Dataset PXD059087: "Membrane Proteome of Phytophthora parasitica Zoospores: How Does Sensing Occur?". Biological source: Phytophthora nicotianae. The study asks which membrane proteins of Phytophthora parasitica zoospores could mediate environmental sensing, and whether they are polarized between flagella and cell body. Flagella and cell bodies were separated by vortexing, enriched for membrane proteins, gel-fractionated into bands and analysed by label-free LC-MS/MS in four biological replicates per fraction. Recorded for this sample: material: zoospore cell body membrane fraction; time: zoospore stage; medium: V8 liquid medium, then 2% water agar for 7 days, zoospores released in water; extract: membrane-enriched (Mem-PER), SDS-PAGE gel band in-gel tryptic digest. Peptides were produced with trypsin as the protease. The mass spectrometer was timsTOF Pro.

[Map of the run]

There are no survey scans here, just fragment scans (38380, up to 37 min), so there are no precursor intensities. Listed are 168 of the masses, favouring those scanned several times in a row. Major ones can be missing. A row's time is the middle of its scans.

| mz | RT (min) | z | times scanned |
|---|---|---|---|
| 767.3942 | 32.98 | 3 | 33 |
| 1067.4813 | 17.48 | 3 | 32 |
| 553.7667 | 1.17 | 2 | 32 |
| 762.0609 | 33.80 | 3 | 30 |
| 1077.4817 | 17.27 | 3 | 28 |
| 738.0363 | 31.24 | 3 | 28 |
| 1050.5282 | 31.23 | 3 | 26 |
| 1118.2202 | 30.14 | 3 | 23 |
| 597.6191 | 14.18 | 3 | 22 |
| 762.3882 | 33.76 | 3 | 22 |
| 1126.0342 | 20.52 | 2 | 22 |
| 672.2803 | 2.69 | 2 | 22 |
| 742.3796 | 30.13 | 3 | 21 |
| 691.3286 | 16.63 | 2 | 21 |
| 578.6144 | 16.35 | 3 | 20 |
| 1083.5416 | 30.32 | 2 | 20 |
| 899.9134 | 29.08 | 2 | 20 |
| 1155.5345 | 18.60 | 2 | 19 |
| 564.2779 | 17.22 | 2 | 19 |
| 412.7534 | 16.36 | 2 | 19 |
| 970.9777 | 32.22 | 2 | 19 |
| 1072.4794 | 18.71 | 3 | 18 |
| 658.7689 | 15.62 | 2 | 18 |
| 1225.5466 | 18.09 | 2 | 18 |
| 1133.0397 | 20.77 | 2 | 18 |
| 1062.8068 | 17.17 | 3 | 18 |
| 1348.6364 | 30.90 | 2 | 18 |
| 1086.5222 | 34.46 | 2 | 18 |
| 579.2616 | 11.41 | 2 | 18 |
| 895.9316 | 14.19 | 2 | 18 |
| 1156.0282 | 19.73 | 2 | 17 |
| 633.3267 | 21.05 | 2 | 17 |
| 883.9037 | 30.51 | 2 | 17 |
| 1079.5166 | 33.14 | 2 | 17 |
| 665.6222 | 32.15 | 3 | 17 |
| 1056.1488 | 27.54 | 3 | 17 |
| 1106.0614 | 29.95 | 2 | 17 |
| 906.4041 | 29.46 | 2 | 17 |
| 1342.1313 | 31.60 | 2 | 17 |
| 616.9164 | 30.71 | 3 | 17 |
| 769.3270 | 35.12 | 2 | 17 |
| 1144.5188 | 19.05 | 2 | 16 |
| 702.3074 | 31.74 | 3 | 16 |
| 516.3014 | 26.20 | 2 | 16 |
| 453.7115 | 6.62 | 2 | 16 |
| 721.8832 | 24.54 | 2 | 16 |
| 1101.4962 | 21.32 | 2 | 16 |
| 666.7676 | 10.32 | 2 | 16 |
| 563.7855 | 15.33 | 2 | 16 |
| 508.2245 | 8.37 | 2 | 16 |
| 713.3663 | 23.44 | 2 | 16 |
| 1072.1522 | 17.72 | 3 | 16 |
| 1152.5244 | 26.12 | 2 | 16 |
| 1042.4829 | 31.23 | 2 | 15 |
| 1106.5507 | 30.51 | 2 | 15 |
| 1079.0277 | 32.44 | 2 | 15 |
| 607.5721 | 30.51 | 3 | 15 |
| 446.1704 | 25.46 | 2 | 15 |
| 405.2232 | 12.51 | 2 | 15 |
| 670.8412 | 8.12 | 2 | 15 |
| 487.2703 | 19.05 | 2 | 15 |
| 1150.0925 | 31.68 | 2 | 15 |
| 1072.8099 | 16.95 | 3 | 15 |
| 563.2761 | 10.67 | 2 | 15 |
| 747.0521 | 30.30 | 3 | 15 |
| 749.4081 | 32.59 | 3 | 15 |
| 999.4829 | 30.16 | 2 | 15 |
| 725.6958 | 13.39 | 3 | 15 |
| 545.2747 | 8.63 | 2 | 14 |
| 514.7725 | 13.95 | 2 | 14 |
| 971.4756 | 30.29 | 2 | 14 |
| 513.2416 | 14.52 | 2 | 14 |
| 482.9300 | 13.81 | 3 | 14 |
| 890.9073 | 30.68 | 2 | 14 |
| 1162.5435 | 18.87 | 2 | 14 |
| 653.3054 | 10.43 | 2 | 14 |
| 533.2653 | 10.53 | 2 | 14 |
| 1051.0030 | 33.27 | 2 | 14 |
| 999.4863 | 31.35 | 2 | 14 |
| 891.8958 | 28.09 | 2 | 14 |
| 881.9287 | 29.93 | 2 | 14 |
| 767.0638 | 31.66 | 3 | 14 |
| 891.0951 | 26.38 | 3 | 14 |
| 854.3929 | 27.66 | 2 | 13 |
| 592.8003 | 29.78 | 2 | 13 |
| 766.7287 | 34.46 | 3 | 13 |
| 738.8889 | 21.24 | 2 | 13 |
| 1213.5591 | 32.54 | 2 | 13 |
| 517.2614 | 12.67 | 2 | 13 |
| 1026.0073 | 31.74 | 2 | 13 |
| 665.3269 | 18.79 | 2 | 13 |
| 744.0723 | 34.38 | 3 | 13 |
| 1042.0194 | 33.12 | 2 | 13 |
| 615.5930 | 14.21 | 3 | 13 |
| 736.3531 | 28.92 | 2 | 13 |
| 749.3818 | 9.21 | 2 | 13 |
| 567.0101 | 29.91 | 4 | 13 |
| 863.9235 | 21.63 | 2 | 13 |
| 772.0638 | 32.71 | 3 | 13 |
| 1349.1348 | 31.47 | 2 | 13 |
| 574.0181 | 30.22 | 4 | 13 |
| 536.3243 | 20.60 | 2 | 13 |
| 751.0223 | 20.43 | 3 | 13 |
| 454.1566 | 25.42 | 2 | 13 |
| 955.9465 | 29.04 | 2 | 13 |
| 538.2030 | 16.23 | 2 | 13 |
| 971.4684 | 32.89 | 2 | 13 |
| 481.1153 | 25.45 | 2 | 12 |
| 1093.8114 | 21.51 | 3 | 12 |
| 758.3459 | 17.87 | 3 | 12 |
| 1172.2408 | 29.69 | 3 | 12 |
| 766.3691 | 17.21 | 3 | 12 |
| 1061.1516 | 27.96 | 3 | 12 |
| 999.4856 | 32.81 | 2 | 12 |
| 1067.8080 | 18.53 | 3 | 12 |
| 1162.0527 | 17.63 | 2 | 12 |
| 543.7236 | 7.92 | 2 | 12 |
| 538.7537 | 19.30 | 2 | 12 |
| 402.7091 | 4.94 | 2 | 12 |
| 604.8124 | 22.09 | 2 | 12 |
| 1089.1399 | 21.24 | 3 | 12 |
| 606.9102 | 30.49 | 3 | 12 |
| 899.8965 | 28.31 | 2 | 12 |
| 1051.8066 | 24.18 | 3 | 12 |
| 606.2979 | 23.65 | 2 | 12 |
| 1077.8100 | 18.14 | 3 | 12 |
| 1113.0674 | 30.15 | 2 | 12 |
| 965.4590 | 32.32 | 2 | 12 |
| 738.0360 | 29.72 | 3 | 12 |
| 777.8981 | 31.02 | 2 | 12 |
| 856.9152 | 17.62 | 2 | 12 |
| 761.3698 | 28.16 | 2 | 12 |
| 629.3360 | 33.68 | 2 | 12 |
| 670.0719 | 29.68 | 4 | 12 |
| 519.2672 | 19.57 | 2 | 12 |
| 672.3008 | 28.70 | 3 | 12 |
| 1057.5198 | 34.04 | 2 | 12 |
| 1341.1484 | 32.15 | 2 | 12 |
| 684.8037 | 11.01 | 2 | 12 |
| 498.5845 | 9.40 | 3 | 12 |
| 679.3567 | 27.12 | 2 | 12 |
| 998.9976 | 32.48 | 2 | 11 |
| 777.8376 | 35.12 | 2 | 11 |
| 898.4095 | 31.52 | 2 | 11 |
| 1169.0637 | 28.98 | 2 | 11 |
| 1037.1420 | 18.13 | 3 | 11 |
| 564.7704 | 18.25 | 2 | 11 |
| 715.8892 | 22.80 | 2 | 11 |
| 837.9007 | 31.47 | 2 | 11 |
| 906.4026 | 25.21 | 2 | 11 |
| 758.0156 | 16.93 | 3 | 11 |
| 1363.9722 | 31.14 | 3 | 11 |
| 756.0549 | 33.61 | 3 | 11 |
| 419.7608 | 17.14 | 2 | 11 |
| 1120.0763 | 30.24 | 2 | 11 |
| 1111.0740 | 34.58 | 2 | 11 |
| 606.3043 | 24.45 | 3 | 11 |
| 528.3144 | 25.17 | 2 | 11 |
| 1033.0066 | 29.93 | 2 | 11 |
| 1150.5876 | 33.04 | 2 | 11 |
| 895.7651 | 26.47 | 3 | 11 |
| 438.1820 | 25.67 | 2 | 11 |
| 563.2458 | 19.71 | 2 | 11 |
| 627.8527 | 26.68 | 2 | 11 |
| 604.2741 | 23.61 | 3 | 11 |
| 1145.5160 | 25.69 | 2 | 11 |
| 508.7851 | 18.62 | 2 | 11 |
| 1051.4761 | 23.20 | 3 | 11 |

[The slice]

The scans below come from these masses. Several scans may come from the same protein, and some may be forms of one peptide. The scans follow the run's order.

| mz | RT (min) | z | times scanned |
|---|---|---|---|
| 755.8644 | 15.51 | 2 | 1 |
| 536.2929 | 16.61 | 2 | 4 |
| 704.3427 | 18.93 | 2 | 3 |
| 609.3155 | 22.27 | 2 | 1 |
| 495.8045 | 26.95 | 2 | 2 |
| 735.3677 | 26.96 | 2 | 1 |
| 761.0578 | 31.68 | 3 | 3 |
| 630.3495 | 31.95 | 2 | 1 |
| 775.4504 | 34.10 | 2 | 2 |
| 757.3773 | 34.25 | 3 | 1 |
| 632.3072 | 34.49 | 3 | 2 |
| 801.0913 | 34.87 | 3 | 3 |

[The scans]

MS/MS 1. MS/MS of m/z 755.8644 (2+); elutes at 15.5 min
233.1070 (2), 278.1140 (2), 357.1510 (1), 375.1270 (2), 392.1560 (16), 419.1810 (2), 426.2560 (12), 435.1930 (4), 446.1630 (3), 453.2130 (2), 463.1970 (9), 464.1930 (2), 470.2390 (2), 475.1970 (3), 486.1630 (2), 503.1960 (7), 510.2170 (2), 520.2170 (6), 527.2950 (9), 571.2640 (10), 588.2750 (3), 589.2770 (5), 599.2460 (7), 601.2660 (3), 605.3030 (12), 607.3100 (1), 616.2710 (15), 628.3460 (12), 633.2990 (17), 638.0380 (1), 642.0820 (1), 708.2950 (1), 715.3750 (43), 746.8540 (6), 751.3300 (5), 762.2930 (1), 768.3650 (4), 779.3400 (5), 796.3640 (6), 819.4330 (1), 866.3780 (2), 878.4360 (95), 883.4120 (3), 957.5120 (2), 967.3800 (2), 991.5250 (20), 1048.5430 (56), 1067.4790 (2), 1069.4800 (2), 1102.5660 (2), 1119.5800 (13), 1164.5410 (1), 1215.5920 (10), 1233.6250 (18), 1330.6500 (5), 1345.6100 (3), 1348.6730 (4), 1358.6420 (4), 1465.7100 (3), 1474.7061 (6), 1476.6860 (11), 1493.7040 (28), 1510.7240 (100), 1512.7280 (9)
Peptide call: YNNAGIYSTTPGPR, 0.99
What each peak is: prec 1510.7240, y8 878.4360, y10 1048.5430, y7 715.3750, y9 991.5250, y12 1233.6250, b6 633.2990, b3 392.1560, b6-NH3 616.2710, y11 1119.5800, y6 628.3460, a6 605.3030, y5 527.2950, b4 463.1970, b5-NH3 503.1960, b7 796.3640, b5 520.2170, b7-NH3 779.3400, y13-NH3 1330.6500, a7 768.3650, b4-NH3 446.1630, b2 278.1140, y11-NH3 1102.5660, b10-H2O 1067.4790, b8-NH3 866.3780, b3-NH3 375.1270, b11-H2O 1164.5410, int(NNAG) 357.1510

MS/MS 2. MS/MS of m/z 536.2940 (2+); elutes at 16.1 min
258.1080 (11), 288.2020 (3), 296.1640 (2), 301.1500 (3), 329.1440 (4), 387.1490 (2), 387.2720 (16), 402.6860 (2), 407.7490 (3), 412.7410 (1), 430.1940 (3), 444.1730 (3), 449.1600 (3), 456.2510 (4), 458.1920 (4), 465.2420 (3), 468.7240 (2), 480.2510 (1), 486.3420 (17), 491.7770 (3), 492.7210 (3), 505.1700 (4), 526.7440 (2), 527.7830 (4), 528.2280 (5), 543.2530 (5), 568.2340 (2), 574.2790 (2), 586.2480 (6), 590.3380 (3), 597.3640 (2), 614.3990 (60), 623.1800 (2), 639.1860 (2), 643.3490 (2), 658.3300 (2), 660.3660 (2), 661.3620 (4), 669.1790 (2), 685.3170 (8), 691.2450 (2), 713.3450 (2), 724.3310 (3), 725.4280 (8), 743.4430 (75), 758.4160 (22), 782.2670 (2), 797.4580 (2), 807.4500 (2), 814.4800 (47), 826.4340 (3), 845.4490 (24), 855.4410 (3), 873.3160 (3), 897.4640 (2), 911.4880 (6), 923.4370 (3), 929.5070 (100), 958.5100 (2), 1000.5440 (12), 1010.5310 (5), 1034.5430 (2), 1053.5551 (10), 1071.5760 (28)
Peptide call: AADAEQVVLR, 0.99
What each peak is: y8 929.5070, y6 743.4430, y5 614.3990, y7 814.4800, prec 1071.5760, y4 486.3420, y3 387.2720, y9 1000.5440, b3 258.1080, b7 685.3170, y6-H2O 725.4280, b6 586.2480, y8-H2O 911.4880, prec-NH3++ 527.7830, b4 329.1440, b5 458.1920, y8-H2O++ 456.2510, a5 430.1940, y2 288.2020, int(DAEQ) 444.1730, a4 301.1500, b6-H2O 568.2340, b9 897.4640, int(ADAE) 387.1490, y7-NH3 797.4580

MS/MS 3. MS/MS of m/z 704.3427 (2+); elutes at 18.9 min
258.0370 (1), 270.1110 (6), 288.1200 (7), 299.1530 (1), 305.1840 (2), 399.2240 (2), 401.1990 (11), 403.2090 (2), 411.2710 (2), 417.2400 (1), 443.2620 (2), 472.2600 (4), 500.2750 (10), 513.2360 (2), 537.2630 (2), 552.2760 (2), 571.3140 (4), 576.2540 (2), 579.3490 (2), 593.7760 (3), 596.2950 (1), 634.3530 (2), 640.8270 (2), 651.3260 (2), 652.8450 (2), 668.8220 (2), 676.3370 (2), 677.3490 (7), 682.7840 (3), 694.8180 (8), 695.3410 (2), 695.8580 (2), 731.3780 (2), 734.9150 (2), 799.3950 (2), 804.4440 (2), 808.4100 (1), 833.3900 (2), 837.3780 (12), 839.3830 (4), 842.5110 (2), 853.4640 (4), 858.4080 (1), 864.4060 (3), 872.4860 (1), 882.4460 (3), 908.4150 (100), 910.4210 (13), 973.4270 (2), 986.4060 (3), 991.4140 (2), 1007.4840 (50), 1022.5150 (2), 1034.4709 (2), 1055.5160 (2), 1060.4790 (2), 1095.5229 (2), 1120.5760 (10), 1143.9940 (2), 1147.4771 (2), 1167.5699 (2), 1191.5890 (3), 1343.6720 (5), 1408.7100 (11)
Peptide call: DTALVAC[+57.0215]TDGVGTK, 0.99
What each peak is: y9 908.4150, y10 1007.4840, y8 837.3780, b4 401.1990, y11 1120.5760, b5 500.2750, y7 677.3490, b3 288.1200, b3-H2O 270.1110, b6 571.3140, b10-H2O 986.4060, y12 1191.5890, y11-NH3++ 552.2760, y3 305.1840, prec-H2O++ 695.3410, y5-H2O 443.2620, y12++ 596.2950

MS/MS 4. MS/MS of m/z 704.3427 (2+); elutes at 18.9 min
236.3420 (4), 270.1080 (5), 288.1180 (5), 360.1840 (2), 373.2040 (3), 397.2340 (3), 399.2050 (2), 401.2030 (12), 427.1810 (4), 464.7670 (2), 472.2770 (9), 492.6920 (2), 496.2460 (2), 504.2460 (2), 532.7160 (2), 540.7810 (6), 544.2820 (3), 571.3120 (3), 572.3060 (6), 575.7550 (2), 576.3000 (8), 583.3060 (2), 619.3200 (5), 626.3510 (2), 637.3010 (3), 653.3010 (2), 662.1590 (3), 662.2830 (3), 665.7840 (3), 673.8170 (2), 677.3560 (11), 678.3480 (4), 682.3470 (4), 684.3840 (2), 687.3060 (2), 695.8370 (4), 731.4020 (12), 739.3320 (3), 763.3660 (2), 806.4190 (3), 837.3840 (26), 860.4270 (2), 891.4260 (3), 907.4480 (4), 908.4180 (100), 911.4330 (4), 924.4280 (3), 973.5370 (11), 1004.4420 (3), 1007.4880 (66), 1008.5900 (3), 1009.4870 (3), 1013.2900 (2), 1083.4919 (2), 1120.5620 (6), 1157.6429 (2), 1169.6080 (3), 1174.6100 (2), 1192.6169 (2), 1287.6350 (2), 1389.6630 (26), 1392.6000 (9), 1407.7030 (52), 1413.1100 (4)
The same precursor as scan 3 and at about the same time. The peaks in common include that scan's b3, b4, b6, y7, y8, y9, y10 and y11.
Peptide call: DTALVAC[+57.0215]TDGVGTK, 0.99
What each peak is: y9 908.4180, y10 1007.4880, y8 837.3840, b4 401.2030, y7 677.3560, y6 576.3000, y11 1120.5620, b3-H2O 270.1080, b3 288.1180, prec-NH3++ 695.8370, b6 571.3120, b10 1004.4420, y10++ 504.2460

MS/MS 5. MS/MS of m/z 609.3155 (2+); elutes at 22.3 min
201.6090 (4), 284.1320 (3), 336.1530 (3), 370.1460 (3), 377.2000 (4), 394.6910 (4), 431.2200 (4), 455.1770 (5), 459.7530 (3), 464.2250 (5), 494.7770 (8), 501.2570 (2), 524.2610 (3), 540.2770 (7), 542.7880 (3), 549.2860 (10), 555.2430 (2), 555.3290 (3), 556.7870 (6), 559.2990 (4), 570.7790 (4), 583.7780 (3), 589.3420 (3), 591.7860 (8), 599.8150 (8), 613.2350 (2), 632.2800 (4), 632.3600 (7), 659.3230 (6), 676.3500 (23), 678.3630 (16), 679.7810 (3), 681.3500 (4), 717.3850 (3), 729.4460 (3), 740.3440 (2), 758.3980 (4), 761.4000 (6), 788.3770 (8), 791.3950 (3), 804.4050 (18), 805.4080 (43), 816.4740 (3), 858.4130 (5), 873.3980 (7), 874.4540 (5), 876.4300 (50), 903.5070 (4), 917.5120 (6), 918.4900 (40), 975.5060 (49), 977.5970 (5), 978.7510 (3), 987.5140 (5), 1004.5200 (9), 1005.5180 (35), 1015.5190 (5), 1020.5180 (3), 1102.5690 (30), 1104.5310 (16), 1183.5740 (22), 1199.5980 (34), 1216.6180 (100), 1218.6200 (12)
Peptide call: LEVDEATDVVK, 0.90
What each peak is: y8 876.4300, y9 975.5060, y10 1104.5310, y6 632.3600, b8 873.3980, y7 761.4000, y8-H2O 858.4130, b7-H2O 740.3440

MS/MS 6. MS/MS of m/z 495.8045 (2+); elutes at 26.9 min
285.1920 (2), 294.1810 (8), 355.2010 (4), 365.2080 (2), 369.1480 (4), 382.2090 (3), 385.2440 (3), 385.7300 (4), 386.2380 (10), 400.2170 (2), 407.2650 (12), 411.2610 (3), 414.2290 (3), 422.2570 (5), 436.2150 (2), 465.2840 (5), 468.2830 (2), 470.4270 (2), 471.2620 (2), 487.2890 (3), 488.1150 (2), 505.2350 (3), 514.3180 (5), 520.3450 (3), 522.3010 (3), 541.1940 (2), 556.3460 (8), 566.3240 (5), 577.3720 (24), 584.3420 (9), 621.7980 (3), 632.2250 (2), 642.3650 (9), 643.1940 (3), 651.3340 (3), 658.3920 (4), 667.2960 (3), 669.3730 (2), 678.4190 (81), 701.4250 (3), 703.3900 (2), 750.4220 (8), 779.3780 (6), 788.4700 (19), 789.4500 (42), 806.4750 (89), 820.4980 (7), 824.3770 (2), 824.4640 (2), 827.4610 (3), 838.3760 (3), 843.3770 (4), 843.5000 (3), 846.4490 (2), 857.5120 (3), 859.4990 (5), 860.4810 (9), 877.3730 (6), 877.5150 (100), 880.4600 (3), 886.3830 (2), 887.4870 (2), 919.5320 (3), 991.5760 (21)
Peptide call: LAQTGLLFK, 0.99
What each peak is: y8 877.5150, y7 806.4750, y6 678.4190, y7-NH3 789.4500, y5 577.3720, y7-H2O 788.4700, y3 407.2650, a4 386.2380, y8-NH3 860.4810, b6 584.3420, a6 556.3460, y2 294.1810, b6-H2O 566.3240, y8-H2O 859.4990, int(TGLL) 385.2440, b4 414.2290, b8-NH3 827.4610, prec-NH3++ 487.2890, y4 520.3450, b5 471.2620, int(QTGL) 400.2170, a3 285.1920

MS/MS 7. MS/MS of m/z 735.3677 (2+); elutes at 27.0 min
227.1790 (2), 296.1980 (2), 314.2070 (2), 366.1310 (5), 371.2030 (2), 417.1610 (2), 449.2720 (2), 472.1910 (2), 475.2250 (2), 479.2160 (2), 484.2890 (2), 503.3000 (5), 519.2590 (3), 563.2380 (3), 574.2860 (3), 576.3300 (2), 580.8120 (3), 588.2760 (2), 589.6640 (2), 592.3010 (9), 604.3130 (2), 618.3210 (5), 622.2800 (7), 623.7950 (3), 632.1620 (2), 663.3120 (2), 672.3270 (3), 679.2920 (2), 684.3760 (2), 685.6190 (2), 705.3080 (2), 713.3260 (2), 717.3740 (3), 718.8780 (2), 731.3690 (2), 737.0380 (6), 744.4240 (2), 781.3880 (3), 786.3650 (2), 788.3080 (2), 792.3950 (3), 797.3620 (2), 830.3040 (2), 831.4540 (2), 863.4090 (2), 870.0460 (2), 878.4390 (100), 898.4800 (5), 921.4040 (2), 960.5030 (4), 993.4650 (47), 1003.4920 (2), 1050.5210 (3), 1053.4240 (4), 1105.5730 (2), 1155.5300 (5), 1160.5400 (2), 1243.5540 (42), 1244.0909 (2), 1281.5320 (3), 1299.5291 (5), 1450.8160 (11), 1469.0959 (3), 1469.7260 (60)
Peptide call: LISYDPYDSAVAR, 0.99
What each peak is: y8 878.4390, prec 1469.7260, y9 993.4650, y11 1243.5540, b5 592.3010, y11++ 622.2800, int(SYD) 366.1310, y6 618.3210, y5 503.3000, y7 781.3880, b5-H2O 574.2860, int(ISYD) 479.2160, b3-H2O 296.1980, b3 314.2070, b2 227.1790

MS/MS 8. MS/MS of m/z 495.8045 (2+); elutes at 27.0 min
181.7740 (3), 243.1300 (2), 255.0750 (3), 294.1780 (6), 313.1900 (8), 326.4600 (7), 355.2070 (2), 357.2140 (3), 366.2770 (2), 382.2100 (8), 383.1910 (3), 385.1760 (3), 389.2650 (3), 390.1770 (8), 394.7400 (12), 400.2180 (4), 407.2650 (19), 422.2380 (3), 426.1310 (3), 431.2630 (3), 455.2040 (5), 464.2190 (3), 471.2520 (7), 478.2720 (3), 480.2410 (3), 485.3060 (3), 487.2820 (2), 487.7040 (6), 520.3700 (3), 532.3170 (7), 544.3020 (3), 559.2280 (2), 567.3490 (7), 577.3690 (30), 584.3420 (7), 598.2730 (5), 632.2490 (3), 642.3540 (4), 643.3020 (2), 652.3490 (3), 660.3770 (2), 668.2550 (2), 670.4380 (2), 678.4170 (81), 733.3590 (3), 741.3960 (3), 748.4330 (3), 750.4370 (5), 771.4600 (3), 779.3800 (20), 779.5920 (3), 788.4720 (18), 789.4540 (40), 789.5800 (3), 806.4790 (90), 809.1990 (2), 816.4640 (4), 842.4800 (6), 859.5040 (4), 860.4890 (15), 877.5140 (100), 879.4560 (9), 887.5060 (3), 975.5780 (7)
The same precursor as scan 6 and at about the same time. The peaks in common include scan 6's b5, b6, y2, y3, y5, y6, y7 and y8.
Peptide call: LAQTGLLFK, 0.99
What each peak is: y8 877.5140, y7 806.4790, y6 678.4170, y7-NH3 789.4540, y5 577.3690, y3 407.2650, y7-H2O 788.4720, y8-NH3 860.4890, y7-H2O++ 394.7400, b3 313.1900, b6 584.3420, b5 471.2520, y2 294.1780, int(QTGL) 400.2180, y8-H2O 859.5040, int(GLLF) 431.2630, prec-NH3++ 487.2820

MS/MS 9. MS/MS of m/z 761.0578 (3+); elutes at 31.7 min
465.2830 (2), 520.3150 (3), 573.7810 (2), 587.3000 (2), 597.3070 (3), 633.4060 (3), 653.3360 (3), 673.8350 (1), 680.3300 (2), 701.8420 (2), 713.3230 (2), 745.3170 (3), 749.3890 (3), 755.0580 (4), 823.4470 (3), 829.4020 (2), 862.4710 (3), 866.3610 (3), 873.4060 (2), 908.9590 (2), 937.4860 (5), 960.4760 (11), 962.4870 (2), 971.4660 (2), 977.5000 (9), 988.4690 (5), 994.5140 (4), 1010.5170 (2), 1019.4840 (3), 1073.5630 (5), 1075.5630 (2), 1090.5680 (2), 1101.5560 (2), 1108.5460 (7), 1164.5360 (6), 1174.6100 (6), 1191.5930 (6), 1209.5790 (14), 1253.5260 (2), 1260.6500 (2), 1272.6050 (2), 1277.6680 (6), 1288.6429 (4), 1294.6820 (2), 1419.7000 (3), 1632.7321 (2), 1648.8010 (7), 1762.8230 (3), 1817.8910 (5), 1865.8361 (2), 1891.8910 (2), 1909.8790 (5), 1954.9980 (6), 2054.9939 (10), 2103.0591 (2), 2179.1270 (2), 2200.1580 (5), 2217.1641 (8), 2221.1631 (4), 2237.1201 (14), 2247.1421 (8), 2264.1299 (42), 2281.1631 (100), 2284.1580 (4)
Peptide call: unidentified

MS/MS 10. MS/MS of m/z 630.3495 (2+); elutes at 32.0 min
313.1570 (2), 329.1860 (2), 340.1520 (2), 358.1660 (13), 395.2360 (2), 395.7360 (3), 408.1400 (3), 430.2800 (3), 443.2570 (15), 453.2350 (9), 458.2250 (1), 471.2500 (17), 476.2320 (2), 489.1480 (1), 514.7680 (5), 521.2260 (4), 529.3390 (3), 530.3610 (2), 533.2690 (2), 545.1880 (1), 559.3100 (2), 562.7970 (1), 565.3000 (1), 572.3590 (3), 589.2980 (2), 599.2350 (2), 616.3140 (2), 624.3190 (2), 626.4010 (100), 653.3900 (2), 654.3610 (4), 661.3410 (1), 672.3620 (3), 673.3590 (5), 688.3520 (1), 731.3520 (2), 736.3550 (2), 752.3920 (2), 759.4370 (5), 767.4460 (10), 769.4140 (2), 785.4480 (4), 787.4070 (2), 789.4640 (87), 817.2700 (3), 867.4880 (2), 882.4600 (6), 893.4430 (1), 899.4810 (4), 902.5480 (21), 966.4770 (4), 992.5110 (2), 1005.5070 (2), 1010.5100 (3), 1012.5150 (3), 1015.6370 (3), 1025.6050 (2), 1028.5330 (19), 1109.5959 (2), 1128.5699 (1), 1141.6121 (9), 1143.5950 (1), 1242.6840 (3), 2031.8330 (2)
Peptide call: EDLIYPVVVGR, 0.99
What each peak is: y6 626.4010, y7 789.4640, y8 902.5480, b4 471.2500, y8-NH3++ 443.2570, b3 358.1660, b4-H2O 453.2350, y9 1015.6370, y4 430.2800, y5 529.3390, b3-H2O 340.1520, b6 731.3520, y7++ 395.2360

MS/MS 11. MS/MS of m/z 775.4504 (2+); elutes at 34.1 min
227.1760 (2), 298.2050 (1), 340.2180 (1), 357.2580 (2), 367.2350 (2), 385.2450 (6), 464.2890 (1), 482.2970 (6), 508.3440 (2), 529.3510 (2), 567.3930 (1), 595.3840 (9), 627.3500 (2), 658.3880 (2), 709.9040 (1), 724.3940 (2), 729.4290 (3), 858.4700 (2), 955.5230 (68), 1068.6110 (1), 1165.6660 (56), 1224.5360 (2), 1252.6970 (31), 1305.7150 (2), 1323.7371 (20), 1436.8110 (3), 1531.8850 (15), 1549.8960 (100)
Peptide call: LLASPLPEAEAGILR, 0.99
What each peak is: prec 1549.8960, y9 955.5230, y11 1165.6660, y12 1252.6970, y13 1323.7371, b6 595.3840, b4 385.2450, b5 482.2970, y14 1436.8110, y7 729.4290, y8 858.4700, b4-H2O 367.2350, y6 658.3880, y13-H2O 1305.7150, y5 529.3510, b2 227.1760, y10 1068.6110, y14-H2O++ 709.9040, b5-H2O 464.2890

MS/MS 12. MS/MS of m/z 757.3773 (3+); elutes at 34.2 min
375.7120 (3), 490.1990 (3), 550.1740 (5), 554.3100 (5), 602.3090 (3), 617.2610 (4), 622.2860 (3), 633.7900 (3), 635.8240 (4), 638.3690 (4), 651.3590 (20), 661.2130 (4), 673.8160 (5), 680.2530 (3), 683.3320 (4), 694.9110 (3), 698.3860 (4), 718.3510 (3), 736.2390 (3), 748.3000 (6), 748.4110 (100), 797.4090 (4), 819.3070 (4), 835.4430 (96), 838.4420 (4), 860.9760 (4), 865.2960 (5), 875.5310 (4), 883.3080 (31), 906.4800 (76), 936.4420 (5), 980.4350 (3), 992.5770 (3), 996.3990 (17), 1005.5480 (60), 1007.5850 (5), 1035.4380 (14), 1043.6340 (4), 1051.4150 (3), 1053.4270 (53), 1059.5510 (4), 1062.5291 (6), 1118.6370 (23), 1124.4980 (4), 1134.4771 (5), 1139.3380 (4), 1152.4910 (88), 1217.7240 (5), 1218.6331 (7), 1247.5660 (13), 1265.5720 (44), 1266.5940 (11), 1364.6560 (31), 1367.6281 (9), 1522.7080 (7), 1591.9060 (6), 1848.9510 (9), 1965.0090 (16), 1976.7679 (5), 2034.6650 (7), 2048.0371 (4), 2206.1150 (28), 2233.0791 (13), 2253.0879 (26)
Peptide call: M[+15.9949]GTDEEGFIGVLVASPPEHLR, 0.99
What each peak is: y6 748.4110, y7 835.4430, b11 1152.4910, y8 906.4800, y9 1005.5480, b10 1053.4270, b12 1265.5720, b8 883.3080, b13 1364.6560, y10 1118.6370, y5 651.3590, b9 996.3990, y18 1965.0090, b12-H2O 1247.5660, b15 1522.7080, y15 1591.9060, y4 554.3100, b11-H2O 1134.4771, b8-H2O 865.2960, b5 550.1740, y19-H2O 2048.0371, b6-H2O 661.2130, a11 1124.4980, y16++ 860.9760, b7 736.2390

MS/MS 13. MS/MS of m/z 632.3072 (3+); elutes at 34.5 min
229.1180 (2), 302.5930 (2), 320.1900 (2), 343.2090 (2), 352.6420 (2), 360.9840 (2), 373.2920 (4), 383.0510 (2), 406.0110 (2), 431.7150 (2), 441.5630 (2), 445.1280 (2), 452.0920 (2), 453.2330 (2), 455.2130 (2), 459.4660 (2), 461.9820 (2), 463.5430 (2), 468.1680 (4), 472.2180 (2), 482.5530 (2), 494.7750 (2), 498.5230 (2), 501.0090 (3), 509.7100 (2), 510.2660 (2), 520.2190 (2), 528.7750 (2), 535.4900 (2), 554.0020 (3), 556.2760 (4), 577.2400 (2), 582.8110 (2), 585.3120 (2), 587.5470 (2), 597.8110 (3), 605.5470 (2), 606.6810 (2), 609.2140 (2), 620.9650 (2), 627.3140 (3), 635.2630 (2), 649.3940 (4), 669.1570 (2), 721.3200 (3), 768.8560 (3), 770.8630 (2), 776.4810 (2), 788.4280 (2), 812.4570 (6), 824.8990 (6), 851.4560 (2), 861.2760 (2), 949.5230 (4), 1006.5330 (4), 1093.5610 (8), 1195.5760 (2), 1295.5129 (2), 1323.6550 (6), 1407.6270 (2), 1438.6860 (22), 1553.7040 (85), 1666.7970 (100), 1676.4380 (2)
Peptide call: DLLDDETSGHYEFLLK, 0.99
What each peak is: y14 1666.7970, y13 1553.7040, y12 1438.6860, y9 1093.5610, y6 812.4570, y14-H2O++ 824.8990, y11 1323.6550, y7 949.5230, y8 1006.5330, y5 649.3940, y13-NH3++ 768.8560, y10++ 597.8110, int(HYEF) 577.2400, b2 229.1180

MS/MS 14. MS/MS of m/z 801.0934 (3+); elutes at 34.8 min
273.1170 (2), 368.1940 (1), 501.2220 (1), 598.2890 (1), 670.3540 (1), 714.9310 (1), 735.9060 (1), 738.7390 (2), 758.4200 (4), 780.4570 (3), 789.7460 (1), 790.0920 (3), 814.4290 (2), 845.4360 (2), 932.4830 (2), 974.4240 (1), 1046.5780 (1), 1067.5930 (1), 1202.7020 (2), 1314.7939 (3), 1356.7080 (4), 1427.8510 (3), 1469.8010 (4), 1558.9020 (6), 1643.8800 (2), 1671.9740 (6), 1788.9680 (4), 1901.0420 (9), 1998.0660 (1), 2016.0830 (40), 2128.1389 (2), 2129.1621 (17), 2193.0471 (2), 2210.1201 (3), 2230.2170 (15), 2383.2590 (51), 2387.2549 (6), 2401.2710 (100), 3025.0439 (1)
Peptide call: no confident match

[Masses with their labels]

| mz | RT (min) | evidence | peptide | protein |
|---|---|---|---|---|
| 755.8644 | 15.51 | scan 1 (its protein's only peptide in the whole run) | YNNAGIYSTTPGPR | Cyst germination specific acidic repeat protein (A0A0W8C1W0) (rests on one peptide) |
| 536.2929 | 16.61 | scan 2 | AADAEQVVLR | Trifunctional purine biosynthetic protein adenosine-3 (W2I8R0) |
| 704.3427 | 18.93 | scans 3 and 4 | DTALVAC[+57.0215]TDGVGTK | Trifunctional purine biosynthetic protein adenosine-3 (W2I8R0) |
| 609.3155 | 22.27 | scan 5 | LEVDEATDVVK | Trifunctional purine biosynthetic protein adenosine-3 (W2I8R0) |
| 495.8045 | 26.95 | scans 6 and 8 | LAQTGLLFK | Trifunctional purine biosynthetic protein adenosine-3 (W2I8R0) |
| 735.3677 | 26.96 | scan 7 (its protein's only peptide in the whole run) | LISYDPYDSAVAR | GDP-mannose transporter (A0A0W8C9R0) (rests on one peptide) |
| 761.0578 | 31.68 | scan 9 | no label | - |
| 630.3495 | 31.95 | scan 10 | EDLIYPVVVGR | Annexin (Annexin) Family (A0A0W8DM90) |
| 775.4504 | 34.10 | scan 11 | LLASPLPEAEAGILR | Annexin (Annexin) Family (A0A0W8DM90) |
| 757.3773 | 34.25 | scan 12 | M[+15.9949]GTDEEGFIGVLVASPPEHLR | Annexin (Annexin) Family (A0A0W8DM90) |
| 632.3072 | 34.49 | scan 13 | DLLDDETSGHYEFLLK | Annexin (Annexin) Family (A0A0W8DM90) |
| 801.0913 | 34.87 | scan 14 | no label | - |

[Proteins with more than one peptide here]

- Scans 2, 3, 4, 5, 6 and 8: 4 peptides of Trifunctional purine biosynthetic protein adenosine-3 (L916_17057, W2I8R0). These scans cover residues 783-791, 849-862, 906-916 and 1130-1139 of its 1143 residues.
- Scans 10, 11, 12 and 13: 4 peptides of Annexin (Annexin) Family (AM587_10006581, A0A0W8DM90). These scans cover residues 74-104, 114-124 and 196-216 of its 328 residues.